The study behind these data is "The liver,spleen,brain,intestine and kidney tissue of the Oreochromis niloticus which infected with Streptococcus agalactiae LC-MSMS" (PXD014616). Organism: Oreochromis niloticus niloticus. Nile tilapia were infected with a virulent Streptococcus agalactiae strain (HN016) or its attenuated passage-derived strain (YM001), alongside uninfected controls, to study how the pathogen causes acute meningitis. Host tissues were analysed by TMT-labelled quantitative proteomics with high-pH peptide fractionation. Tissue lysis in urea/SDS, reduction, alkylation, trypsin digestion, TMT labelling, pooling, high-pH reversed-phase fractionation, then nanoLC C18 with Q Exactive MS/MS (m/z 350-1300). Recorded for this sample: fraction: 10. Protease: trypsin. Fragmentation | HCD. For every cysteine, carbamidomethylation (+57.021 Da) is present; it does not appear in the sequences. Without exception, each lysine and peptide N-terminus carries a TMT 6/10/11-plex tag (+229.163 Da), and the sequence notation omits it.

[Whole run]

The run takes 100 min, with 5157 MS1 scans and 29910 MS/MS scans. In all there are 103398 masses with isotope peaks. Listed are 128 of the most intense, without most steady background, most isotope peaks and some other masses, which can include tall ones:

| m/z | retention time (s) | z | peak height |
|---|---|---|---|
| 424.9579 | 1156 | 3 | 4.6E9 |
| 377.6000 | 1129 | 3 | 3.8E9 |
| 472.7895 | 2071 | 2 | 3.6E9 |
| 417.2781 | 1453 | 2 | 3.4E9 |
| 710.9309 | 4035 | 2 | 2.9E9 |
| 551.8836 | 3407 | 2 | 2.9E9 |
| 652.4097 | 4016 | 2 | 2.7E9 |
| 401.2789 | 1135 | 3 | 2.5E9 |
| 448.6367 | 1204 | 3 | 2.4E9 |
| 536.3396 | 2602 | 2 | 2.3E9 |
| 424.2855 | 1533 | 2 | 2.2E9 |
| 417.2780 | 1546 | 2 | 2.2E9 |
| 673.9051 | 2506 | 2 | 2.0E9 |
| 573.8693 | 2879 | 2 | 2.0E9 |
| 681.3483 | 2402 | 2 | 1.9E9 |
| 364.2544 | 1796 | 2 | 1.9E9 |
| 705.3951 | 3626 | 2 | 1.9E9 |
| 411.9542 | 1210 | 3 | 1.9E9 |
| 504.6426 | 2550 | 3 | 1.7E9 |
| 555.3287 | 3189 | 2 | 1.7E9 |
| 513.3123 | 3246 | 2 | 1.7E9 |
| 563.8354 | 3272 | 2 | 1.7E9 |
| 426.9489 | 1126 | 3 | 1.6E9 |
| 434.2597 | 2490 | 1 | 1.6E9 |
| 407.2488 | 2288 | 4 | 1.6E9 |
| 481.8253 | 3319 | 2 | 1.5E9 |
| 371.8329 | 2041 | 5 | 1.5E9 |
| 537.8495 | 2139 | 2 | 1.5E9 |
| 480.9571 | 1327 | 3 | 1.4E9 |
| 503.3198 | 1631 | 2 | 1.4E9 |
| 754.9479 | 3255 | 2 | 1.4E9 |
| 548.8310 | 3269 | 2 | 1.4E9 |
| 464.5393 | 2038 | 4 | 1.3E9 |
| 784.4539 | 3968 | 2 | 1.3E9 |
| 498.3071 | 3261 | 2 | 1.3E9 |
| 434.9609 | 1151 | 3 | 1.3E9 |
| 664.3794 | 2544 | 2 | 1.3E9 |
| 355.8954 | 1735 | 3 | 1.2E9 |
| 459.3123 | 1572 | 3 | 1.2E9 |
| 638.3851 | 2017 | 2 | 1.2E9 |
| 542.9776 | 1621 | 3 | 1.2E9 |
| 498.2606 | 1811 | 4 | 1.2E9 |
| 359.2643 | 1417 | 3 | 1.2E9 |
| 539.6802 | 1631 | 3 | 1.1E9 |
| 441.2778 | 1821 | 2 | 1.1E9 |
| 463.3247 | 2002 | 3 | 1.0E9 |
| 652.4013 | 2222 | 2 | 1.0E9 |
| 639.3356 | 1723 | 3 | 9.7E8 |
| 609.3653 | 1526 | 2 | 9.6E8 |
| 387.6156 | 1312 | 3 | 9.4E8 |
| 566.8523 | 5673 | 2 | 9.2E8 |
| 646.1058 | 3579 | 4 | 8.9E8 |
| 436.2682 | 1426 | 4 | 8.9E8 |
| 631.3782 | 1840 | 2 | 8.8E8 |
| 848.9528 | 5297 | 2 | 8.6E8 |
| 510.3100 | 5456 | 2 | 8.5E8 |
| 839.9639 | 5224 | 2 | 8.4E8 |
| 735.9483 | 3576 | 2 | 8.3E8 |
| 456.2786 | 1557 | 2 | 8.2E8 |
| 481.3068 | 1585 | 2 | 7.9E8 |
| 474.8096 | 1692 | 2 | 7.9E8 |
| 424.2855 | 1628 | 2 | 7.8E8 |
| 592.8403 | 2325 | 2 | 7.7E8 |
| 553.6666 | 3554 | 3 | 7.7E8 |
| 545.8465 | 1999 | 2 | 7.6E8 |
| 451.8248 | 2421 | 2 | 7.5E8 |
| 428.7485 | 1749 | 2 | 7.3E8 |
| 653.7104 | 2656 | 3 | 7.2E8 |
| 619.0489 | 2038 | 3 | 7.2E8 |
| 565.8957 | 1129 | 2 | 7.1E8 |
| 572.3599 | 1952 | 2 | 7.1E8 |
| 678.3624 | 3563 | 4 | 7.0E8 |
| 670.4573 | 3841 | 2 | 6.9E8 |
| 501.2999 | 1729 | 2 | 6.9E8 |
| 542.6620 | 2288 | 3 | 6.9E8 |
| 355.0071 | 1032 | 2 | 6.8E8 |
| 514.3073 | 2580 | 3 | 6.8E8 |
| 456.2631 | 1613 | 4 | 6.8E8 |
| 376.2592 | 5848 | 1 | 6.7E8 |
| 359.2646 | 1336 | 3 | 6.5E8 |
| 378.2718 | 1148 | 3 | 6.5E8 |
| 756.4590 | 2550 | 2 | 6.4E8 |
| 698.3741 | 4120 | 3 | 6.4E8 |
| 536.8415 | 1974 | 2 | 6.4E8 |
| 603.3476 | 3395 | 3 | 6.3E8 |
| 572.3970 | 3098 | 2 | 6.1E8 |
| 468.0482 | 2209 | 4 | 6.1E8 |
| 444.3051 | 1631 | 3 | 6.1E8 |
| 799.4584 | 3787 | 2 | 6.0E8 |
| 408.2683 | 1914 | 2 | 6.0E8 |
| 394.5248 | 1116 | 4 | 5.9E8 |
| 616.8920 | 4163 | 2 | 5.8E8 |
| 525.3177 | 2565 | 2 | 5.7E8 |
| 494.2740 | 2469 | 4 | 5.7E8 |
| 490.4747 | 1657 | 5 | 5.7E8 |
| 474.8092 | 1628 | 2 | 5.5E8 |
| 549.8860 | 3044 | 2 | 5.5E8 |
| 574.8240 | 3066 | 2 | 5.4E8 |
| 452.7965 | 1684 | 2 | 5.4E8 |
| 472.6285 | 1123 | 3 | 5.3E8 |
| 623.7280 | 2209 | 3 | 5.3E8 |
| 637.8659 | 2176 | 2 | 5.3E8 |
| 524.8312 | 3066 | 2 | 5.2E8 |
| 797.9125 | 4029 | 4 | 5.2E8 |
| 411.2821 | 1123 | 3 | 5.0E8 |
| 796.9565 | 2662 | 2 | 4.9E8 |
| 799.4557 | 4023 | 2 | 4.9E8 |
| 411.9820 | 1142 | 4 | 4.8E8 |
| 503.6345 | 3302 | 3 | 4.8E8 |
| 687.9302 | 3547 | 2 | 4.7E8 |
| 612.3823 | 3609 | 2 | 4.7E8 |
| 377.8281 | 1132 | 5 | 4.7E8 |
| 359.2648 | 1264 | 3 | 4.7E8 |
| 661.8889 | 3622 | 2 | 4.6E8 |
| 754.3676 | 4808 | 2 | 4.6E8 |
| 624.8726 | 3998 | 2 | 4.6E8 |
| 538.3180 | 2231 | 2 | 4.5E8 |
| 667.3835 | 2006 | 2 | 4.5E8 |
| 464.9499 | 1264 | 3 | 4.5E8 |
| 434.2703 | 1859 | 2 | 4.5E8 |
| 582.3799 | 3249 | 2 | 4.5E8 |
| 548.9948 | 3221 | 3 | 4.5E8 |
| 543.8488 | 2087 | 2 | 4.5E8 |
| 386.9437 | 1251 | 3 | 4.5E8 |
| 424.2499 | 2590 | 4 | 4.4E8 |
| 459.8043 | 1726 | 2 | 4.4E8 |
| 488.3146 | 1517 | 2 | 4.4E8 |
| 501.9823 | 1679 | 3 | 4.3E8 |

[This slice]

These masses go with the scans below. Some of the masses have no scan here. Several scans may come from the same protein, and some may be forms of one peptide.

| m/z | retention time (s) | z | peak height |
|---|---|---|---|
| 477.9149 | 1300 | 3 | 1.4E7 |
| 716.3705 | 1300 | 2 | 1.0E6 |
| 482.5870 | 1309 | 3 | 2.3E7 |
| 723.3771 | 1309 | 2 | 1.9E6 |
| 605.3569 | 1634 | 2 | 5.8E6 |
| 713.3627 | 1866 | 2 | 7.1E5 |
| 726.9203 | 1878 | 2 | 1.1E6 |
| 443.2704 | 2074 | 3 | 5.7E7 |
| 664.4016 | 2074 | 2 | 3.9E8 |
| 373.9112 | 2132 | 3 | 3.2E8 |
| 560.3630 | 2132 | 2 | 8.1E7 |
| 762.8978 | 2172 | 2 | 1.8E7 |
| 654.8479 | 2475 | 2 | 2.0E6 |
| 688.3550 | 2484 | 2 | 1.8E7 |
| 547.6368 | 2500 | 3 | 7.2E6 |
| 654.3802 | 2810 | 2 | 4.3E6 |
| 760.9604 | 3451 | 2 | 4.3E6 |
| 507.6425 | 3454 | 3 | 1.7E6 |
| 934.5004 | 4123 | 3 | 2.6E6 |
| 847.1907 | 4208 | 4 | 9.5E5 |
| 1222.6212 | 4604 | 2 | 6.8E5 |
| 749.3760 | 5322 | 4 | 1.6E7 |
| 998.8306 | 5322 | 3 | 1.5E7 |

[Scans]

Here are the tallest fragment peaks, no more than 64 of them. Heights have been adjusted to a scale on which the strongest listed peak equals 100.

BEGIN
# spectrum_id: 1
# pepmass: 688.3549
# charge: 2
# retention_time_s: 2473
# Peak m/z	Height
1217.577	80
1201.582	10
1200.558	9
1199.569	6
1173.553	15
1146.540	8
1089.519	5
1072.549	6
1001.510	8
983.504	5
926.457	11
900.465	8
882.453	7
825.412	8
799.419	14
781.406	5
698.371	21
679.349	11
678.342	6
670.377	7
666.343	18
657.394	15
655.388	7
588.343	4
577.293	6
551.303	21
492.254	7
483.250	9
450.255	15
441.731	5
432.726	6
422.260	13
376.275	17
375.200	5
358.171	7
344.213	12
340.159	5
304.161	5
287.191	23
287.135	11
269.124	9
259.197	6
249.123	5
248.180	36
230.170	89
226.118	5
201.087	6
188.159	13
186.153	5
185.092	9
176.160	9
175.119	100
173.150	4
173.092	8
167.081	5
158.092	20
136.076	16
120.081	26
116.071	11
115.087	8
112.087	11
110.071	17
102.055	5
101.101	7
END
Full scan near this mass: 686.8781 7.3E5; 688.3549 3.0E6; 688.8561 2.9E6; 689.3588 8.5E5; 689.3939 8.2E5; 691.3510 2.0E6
Possible sequences:
1. GYTFTTTAER, probability 99%
Labelled peaks:
102.06,E immonium
112.09,R-NH3 immonium
120.08,F immonium
136.08,Y immonium
158.09,y1-NH3
173.09,internal-TA
175.12,y1
201.09,internal-AE
230.17,intact tag
249.12,internal-TF
259.20,a1
287.14,y2-NH3
287.19,b1
304.16,y2
358.17,y3-NH3
375.20,y3
422.26,a2
450.26,b2
551.30,b3
577.29,y5
670.38,a4
678.34,y6
679.35,p-H2O++
698.37,b4
781.41,b5-H2O
799.42,b5
825.41,y7
882.45,b6-H2O
900.47,b6
926.46,y8
983.50,b7-H2O
1001.51,b7
1072.55,b8
1089.52,y9

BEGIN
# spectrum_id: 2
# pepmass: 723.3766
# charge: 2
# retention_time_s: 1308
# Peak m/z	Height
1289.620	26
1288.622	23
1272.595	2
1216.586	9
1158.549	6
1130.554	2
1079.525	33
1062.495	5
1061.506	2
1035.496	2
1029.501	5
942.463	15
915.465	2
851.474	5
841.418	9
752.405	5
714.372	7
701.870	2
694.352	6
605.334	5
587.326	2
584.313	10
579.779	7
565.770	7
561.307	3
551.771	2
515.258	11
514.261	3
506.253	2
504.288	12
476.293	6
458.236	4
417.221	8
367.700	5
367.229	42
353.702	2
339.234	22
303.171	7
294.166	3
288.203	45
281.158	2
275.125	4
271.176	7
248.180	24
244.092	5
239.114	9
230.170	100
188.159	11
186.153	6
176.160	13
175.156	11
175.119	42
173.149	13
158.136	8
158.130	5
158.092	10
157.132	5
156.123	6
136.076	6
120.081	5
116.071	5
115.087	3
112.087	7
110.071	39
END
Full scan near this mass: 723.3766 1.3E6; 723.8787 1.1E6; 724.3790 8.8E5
Possible sequences:
1. HHTFYNELR, probability 99%
Labelled peaks:
110.07,H immonium
112.09,R-NH3 immonium
120.08,F immonium
136.08,Y immonium
158.09,y1-NH3
175.12,y1
230.17,intact tag
239.11,internal-HT
244.09,internal-NE
271.18,y2-NH3
288.20,y2
339.23,a1
367.23,b1
367.70,b4-H2O++
458.24,b5++
476.29,a2
504.29,b2
506.25,b6-H2O++
514.26,y4-NH3
515.26,b6++
579.78,b7++
587.33,b3-H2O
605.33,b3
694.35,y5
714.37,p-H2O++
752.41,b4
841.42,y6
915.47,b5
942.46,y7
1029.50,b6
1061.51,y8-H2O
1062.50,y8-NH3
1079.53,y8
1130.55,a7
1158.55,b7

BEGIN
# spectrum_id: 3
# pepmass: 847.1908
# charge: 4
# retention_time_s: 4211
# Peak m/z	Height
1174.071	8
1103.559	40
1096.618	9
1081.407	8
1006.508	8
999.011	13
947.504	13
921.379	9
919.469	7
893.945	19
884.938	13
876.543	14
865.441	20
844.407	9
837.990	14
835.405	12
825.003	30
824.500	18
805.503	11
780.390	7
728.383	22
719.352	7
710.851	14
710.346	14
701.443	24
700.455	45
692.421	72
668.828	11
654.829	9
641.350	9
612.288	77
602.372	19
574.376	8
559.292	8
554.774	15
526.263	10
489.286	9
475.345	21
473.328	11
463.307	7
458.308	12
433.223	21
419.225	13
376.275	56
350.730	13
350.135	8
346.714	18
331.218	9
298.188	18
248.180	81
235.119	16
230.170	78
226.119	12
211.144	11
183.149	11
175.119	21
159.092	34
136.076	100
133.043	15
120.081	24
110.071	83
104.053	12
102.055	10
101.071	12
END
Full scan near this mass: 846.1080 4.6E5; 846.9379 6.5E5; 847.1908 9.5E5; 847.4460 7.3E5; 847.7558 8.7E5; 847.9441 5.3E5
Possible sequences:
1. TTGIVMDSGDGVSHTVPIYEGYALPHAIVR picked at isotope +1, probability 99%
Labelled peaks:
102.06,E immonium
104.05,M immonium
110.07,H immonium
136.08,Y immonium
175.12,y1
230.17,intact tag
298.19,y5++
331.22,b1
346.71,y6++
350.14,internal-YEG
458.31,y4
489.29,b3
574.38,a4
602.37,b4
692.42,y6
701.44,b5
805.50,y7
835.41,b15-H2O++
844.41,b15++
876.54,y8
884.94,b16-H2O++
893.95,b16++
947.50,b7
999.01,b18++
1096.62,y10

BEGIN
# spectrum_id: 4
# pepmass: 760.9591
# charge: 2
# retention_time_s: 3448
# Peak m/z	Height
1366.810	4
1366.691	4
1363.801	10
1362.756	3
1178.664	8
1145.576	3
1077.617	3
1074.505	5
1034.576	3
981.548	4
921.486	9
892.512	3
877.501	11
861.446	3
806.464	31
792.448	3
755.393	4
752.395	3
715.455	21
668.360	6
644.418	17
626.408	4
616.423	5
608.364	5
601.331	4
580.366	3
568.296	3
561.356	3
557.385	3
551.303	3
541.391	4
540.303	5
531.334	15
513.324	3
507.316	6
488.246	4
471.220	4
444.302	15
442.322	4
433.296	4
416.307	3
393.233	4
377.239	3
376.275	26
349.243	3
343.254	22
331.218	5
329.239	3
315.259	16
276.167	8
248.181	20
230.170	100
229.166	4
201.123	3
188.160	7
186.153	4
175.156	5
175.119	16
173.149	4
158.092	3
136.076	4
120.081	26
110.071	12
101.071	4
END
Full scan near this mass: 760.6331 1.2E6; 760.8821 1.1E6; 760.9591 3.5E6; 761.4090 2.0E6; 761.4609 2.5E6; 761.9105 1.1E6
Possible sequences:
1. ITSLAPTTMK, probability 99%
Labelled peaks:
230.17,intact tag
315.26,a1
343.25,b1
376.28,y1
416.31,a2
444.30,b2
507.32,y2
513.32,b3-H2O
531.33,b3
608.36,y3
616.42,a4
626.41,b4-H2O
644.42,b4
715.46,b5
806.46,y5
877.50,y6
1077.62,y8
1178.66,y9

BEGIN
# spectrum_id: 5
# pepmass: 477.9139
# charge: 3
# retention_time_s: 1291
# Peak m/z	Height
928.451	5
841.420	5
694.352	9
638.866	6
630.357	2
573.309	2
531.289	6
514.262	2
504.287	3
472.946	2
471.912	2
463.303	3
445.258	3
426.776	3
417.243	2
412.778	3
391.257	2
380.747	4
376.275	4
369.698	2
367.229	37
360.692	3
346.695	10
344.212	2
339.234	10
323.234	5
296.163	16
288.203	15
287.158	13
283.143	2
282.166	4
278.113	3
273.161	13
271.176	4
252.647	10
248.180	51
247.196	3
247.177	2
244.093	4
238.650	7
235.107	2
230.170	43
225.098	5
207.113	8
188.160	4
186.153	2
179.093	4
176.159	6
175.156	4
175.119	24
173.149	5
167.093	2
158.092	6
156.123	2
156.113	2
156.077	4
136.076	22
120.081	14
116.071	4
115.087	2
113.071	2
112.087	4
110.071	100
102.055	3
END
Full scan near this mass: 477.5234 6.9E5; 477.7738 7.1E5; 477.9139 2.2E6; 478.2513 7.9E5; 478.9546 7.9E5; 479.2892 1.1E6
Possible sequences:
1. HHSFYNELR, probability 99%
Labelled peaks:
102.06,E immonium
110.07,H immonium
112.09,R-NH3 immonium
120.08,F immonium
136.08,Y immonium
158.09,y1-NH3
175.12,y1
207.11,internal-SF-CO
225.10,internal-HS
230.17,intact tag
235.11,internal-SF
244.09,internal-NE
252.65,b2++
271.18,y2-NH3
278.11,internal-YN
287.16,b3-H2O++
288.20,y2
296.16,b3++
339.23,a1
360.69,b4-H2O++
367.23,b1
369.70,b4++
417.24,y3
471.91,p-H2O+++
504.29,b2
514.26,y4-NH3
531.29,y4
573.31,b3-H2O
694.35,y5
841.42,y6
928.45,y7

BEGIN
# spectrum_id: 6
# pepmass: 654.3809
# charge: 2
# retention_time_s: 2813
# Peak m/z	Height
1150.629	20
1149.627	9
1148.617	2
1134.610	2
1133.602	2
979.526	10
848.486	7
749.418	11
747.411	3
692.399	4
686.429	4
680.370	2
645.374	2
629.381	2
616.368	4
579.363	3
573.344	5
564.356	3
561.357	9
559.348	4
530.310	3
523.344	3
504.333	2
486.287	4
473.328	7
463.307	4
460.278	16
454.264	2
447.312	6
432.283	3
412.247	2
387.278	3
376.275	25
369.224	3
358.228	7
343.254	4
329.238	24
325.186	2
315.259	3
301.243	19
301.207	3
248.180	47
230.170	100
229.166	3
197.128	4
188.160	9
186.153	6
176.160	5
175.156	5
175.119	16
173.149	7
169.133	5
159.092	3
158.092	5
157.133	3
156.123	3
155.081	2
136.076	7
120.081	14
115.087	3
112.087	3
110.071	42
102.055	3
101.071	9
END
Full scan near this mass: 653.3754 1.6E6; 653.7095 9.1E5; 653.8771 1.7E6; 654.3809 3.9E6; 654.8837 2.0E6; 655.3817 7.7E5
Possible sequences:
1. VMVGMGQK, probability 99%
Labelled peaks:
101.07,Q immonium
230.17,intact tag
301.24,a1
329.24,b1
376.28,y1
432.28,a2
460.28,b2
504.33,y2
559.35,b3
561.36,y3
616.37,b4
645.37,p-H2O++
692.40,y4
747.41,b5
749.42,y5
848.49,y6
979.53,y7

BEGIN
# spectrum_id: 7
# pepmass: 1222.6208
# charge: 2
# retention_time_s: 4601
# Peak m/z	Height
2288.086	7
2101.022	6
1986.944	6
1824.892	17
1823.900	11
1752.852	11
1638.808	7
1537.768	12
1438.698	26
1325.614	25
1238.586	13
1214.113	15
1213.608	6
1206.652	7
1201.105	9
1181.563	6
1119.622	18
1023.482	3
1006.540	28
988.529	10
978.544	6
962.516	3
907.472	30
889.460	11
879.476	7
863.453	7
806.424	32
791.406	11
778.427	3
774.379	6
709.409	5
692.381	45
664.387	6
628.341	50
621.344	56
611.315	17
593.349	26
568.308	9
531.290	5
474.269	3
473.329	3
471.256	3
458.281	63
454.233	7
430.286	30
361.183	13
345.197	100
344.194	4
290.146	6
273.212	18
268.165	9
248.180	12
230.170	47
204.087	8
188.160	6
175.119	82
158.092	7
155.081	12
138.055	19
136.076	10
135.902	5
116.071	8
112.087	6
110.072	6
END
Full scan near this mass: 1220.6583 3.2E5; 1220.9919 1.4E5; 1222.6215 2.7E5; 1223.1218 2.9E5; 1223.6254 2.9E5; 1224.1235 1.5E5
Possible sequences:
1. DLYANTVLSGGTTMYPGIADR, probability 90%
Labelled peaks:
112.09,R-NH3 immonium
136.08,Y immonium
155.08,internal-PG
158.09,y1-NH3
175.12,y1
230.17,intact tag
268.17,internal-PGI
290.15,y2
345.20,b1
361.18,y3
430.29,a2
454.23,internal-PGIAD
458.28,b2
474.27,y4
531.29,y5
593.35,a3
611.32,y6-NH3
621.34,b3
628.34,y6
664.39,a4
692.38,b4
774.38,y7-NH3
778.43,a5
791.41,y7
806.42,b5
879.48,a6
889.46,b6-H2O
907.47,b6
978.54,a7
988.53,b7-H2O
1006.54,b7
1119.62,b8
1181.56,y11
1206.65,b9
1213.61,p-H2O++
1214.11,p-NH3++
1238.59,y12
1325.61,y13
1438.70,y14
1537.77,y15
1638.81,y16
1752.85,y17
1823.90,y18
1824.89,y18 M+1
1986.94,y19

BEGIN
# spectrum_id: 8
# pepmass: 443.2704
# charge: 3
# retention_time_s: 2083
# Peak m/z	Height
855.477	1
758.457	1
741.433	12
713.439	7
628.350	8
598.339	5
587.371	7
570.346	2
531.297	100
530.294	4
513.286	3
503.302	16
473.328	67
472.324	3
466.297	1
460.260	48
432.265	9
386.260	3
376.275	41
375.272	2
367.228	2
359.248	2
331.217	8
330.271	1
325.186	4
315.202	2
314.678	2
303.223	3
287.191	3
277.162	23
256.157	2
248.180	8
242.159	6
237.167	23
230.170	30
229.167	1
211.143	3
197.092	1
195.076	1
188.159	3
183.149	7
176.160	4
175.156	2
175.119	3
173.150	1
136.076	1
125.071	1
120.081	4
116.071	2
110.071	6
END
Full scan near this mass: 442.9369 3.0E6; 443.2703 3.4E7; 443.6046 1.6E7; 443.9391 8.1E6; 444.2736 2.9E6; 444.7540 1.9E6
Possible sequences:
1. TEAPLNPK, probability 99%
Labelled peaks:
183.15,internal-PL-CO
211.14,internal-PL
230.17,intact tag
237.17,y2++
303.22,a1
325.19,internal-PLN
331.22,b1
359.25,y1-NH3
376.28,y1
432.27,a2
460.26,b2
473.33,y2
503.30,a3
513.29,b3-H2O
531.30,b3
570.35,y3-NH3
587.37,y3
628.35,b4
713.44,a5
741.43,b5
855.48,b6

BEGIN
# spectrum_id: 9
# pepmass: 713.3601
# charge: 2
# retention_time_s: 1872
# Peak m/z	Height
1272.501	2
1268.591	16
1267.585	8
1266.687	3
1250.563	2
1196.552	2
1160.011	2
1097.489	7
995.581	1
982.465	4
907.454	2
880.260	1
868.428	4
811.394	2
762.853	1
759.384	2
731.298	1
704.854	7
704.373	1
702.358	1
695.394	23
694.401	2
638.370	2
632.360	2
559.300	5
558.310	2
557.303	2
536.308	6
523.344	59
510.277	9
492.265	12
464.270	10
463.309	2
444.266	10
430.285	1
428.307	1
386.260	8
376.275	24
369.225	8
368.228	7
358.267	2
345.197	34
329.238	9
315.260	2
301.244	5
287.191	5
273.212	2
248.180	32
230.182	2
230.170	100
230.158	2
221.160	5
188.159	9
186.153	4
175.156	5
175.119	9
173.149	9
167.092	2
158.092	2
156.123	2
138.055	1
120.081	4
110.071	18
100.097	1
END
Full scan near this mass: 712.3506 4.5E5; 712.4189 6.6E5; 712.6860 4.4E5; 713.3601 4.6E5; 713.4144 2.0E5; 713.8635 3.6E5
Possible sequences:
1. VDNGSGMCK, probability 90%
Labelled peaks:
230.17,intact tag
301.24,a1
329.24,b1
358.27,y1-H2O
376.28,y1
444.27,b2
536.31,y2
558.31,b3
702.36,b5
704.85,p-NH3++
759.38,b6
811.39,y5
868.43,y6
982.47,y7
1097.49,y8

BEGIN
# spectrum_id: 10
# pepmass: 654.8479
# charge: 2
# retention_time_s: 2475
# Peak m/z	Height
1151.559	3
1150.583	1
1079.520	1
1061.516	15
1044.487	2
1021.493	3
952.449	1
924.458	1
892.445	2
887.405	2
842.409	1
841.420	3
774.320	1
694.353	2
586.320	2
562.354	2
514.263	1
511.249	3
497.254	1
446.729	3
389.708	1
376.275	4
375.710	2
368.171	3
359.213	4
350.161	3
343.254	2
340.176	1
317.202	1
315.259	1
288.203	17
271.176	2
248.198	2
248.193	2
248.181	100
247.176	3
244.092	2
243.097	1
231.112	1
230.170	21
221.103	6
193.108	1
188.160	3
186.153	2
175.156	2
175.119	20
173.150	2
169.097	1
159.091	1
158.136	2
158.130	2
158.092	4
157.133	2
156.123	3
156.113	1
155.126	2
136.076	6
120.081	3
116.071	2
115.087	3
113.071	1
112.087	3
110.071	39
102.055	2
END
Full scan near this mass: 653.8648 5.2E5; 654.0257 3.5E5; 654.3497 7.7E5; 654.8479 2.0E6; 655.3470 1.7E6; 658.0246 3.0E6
Against scan 2, this peptide measures about 137.06 Da lighter. The peaks in common include that scan's y1, y2, y5 and y6. Shifted by that mass, divided by the ion's charge: scan 2's b5++ to 389.71 (b4++ here), b6 to 892.45 (b5 here), b6++ to 446.73 (b5++ here), b7 to 1021.49 (b6 here), b7++ to 511.25 (b6++ here).
Possible sequences:
1. HTFYNELR, probability 99%
Labelled peaks:
102.06,E immonium
110.07,H immonium
112.09,R-NH3 immonium
120.08,F immonium
136.08,Y immonium
158.09,y1-NH3
175.12,y1
230.17,intact tag
271.18,y2-NH3
288.20,y2
389.71,b4++
446.73,b5++
511.25,b6++
514.26,y4-NH3
694.35,y5
841.42,y6
892.45,b5
924.46,y7-H2O
1021.49,b6

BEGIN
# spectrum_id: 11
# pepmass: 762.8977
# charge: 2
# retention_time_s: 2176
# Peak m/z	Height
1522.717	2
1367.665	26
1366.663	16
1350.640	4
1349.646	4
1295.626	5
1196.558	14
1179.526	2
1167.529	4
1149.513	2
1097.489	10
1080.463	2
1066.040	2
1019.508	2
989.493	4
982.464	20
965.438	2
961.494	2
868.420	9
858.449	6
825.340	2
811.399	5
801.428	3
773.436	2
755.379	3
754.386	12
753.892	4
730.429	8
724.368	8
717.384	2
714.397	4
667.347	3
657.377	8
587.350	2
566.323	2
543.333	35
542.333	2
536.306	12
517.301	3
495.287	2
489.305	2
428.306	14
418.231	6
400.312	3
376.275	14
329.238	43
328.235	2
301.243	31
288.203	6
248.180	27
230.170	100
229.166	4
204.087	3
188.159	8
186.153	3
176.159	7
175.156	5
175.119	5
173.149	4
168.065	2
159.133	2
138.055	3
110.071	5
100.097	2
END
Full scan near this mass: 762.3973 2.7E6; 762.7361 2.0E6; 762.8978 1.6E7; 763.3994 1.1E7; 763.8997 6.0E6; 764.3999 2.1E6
Compared with scan 9, this peptide measures about 99.08 Da heavier. Shared peaks include scan 9's b1, y1, y2, y5, y6, y7 and y8. Shifted by that mass: scan 9's b2 to 543.33 (b3 here), b3 to 657.38 (b4 here), b5 to 801.43 (b6 here), b6 to 858.45 (b7 here).
Possible sequences:
1. VVDNGSGMCK, probability 99%
Labelled peaks:
230.17,intact tag
301.24,a1
329.24,b1
376.28,y1
400.31,a2
428.31,b2
536.31,y2
543.33,b3
657.38,b4
667.35,y3
714.40,b5
724.37,y4
753.89,p-H2O++
754.39,p-NH3++
773.44,a6
801.43,b6
811.40,y5
858.45,b7
868.42,y6
961.49,a8
965.44,y7-NH3
982.46,y7
989.49,b8
1080.46,y8-NH3
1097.49,y8
1149.51,b9
1179.53,y9-NH3
1196.56,y9

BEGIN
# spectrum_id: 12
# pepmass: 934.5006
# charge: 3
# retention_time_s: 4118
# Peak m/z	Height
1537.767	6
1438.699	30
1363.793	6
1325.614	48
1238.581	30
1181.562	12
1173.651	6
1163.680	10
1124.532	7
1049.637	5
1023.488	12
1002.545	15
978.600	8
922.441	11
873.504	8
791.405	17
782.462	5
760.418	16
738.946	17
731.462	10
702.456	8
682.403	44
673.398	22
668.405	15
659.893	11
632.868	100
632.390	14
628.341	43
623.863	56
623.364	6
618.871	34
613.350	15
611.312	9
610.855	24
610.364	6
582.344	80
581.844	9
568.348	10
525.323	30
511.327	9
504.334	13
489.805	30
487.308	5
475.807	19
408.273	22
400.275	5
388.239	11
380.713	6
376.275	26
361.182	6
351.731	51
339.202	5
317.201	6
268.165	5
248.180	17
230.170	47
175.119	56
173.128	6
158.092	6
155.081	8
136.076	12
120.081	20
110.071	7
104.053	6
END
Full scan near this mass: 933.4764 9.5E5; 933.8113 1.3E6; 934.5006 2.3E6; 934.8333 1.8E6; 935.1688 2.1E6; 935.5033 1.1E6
Possible sequences: none found

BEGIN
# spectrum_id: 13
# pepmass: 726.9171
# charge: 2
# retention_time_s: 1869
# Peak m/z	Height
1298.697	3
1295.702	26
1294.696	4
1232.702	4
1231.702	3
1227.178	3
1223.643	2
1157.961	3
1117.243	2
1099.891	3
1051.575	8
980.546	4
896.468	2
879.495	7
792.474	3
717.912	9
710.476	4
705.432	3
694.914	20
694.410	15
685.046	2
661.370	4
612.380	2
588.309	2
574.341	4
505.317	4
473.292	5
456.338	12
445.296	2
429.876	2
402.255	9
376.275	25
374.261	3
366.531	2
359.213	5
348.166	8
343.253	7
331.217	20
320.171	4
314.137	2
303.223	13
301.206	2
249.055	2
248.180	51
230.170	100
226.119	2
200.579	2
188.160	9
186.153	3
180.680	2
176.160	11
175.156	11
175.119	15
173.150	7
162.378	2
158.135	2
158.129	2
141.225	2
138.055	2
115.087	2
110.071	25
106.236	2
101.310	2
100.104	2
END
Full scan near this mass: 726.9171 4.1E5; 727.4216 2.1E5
Possible sequences:
1. TAATSSSLEK, probability 99%
Labelled peaks:
230.17,intact tag
303.22,a1
331.22,b1
374.26,a2
376.28,y1
402.26,b2
445.30,a3
473.29,b3
505.32,y2
574.34,b4
661.37,b5
705.43,y4
717.91,p-H2O++
792.47,y5
879.50,y6
980.55,y7
1051.58,y8

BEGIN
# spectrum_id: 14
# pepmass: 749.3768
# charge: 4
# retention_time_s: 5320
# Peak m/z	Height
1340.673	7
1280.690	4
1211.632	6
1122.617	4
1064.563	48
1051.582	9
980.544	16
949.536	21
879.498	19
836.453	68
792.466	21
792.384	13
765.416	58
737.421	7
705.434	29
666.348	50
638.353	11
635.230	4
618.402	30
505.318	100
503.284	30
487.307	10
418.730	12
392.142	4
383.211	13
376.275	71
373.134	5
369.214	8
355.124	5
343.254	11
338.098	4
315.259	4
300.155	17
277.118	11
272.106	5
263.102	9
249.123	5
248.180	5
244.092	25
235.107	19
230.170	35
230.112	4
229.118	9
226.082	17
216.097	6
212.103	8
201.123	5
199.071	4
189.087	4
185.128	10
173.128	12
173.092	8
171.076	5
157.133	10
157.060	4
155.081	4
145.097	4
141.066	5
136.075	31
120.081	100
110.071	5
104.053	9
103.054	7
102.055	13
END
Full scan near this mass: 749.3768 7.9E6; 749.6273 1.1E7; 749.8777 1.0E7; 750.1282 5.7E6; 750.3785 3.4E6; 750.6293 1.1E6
Against scan 13, this peptide measures about 1541.66 Da heavier. Recurring here: that scan's y1, y2, y4, y5, y6, y7 and y8.
Possible sequences:
1. LCYVALDFENEMGTAATSSSLEK, probability 99%
Labelled peaks:
102.06,E immonium
104.05,M immonium
120.08,F immonium
136.08,Y immonium
145.10,internal-TA-CO
155.08,internal-TA-H2O
157.13,internal-AL-CO
171.08,internal-TS-H2O
173.09,internal-TA
173.13,internal-SL-CO
185.13,internal-AL
189.09,internal-TS
201.12,internal-SL
212.10,internal-GTA-H2O
216.10,internal-EN-CO
226.08,internal-EN-H2O
229.12,internal-LD
230.11,internal-GTA
230.17,intact tag
235.11,internal-DF-CO
244.09,internal-EN
249.12,internal-FE-CO
263.10,internal-DF
277.12,internal-FE
300.16,internal-ALD
315.26,a1
343.25,b1
355.12,internal-ENE-H2O
373.13,internal-ENE
376.28,y1
392.14,internal-DFE
487.31,y2-H2O
503.28,b2
505.32,y2
618.40,y3
638.35,a3
666.35,b3
705.43,y4
737.42,a4
765.42,b4
792.47,y5
836.45,b5
879.50,y6
949.54,b6
980.54,y7
1051.58,y8
1064.56,b7
1122.62,y9
1211.63,b8
1280.69,y11
1340.67,b9

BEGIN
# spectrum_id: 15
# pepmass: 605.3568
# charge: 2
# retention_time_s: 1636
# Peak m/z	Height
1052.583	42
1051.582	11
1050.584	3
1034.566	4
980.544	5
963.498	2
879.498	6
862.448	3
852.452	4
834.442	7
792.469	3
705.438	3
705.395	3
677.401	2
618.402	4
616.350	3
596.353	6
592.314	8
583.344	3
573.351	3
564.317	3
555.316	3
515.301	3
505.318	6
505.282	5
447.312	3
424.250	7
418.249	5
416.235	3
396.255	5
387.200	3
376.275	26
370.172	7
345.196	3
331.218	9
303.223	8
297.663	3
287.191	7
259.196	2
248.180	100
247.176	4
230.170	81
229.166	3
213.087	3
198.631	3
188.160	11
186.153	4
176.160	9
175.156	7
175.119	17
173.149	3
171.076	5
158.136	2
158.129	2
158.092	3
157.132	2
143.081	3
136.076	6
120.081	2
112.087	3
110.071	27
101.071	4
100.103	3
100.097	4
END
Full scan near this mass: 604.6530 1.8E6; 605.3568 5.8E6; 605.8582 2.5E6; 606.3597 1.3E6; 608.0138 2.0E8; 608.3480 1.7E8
Against scan 13, the neutral mass is about 243.12 Da lighter. The peaks in common include that scan's b1, y1, y2, y4, y5 and y6. Shifted by that mass: that scan's b5 to 418.25 (b2 here).
Possible sequences:
1. TSSSLEK, probability 99%
Labelled peaks:
230.17,intact tag
303.22,a1
331.22,b1
376.28,y1
418.25,b2
505.28,b3
505.32,y2
564.32,a4
592.31,b4
596.35,p-H2O++
618.40,y3
677.40,a5
705.40,b5
705.44,y4
792.47,y5
834.44,b6
879.50,y6

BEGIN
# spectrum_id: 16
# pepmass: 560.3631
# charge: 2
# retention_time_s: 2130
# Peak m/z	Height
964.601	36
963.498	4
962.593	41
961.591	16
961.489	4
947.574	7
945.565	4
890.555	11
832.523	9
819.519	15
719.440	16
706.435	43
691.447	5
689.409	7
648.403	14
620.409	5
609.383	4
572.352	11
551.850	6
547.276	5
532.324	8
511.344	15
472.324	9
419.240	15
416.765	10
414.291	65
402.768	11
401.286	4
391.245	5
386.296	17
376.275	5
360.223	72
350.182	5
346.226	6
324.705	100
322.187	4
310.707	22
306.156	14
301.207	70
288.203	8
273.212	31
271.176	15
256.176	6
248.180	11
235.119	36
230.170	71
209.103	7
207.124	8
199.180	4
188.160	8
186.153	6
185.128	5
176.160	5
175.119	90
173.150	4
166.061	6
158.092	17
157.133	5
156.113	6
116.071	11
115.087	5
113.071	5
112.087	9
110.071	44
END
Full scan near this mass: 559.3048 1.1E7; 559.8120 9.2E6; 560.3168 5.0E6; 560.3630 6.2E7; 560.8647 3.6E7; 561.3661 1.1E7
Possible sequences:
1. ALPHAILR, probability 99%
Labelled peaks:
110.07,H immonium
112.09,R-NH3 immonium
157.13,internal-AI-CO
158.09,y1-NH3
175.12,y1
185.13,internal-AI
207.12,internal-PH-CO
209.10,internal-HA
230.17,intact tag
235.12,internal-PH
271.18,y2-NH3
273.21,a1
288.20,y2
301.21,b1
306.16,internal-PHA
322.19,internal-HAI
324.71,b4++
360.22,b5++
386.30,a2
401.29,y3
414.29,b2
416.77,b6++
419.24,internal-LPHA
472.32,y4
511.34,b3
532.32,internal-PHAIL
551.85,p-NH3++
609.38,y5
620.41,a4
648.40,b4
689.41,y6-NH3
691.45,a5
706.44,y6
719.44,b5
819.52,y7
832.52,b6

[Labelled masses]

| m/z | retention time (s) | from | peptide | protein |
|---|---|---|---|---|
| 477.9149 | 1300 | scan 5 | HHSFYNELR | a variant or close relative of actb2 |
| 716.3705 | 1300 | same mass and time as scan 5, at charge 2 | HHSFYNELR | a variant or close relative of actb2 |
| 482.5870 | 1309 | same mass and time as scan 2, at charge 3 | HHTFYNELR | actb2 |
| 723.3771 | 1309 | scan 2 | HHTFYNELR | actb2 |
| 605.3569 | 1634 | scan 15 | TSSSLEK | a variant or close relative of actb2 |
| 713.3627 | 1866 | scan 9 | VDNGSGMCK | actb2 |
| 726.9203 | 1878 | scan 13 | TAATSSSLEK | a variant or close relative of actb2 |
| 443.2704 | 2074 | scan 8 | TEAPLNPK | actb2 |
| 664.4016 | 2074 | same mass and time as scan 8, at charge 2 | TEAPLNPK | actb2 |
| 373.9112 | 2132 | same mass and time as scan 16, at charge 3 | ALPHAILR | actb2 |
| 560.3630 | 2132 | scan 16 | ALPHAILR | actb2 |
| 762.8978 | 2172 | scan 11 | VVDNGSGMCK | actb2 |
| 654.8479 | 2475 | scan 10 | HTFYNELR | actb2 |
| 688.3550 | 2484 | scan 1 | GYTFTTTAER | a variant or close relative of actb2 |
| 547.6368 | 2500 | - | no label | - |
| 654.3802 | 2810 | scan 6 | VMVGMGQK | actb2 |
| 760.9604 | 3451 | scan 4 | ITSLAPTTMK | a variant or close relative of actb2 |
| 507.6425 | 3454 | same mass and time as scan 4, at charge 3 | ITSLAPTTMK | a variant or close relative of actb2 |
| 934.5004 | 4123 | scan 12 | no label | - |
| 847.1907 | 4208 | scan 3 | TTGIVMDSGDGVSHTVPIYEGYALPHAIVR picked at isotope +1 | a variant or close relative of actb2 |
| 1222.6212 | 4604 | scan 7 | DLYANTVLSGGTTMYPGIADR | actb2 |
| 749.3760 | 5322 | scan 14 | LCYVALDFENEMGTAATSSSLEK | a variant or close relative of actb2 |
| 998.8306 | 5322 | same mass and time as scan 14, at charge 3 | LCYVALDFENEMGTAATSSSLEK | a variant or close relative of actb2 |

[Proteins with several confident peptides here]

- Scans 1, 2, 3, 4, 5, 6, 7, 8, 9, 10, 11, 13, 14, 15 and 16: 15 peptides of Actin, beta 2 (actb2, A0A669D472) or of its close relatives.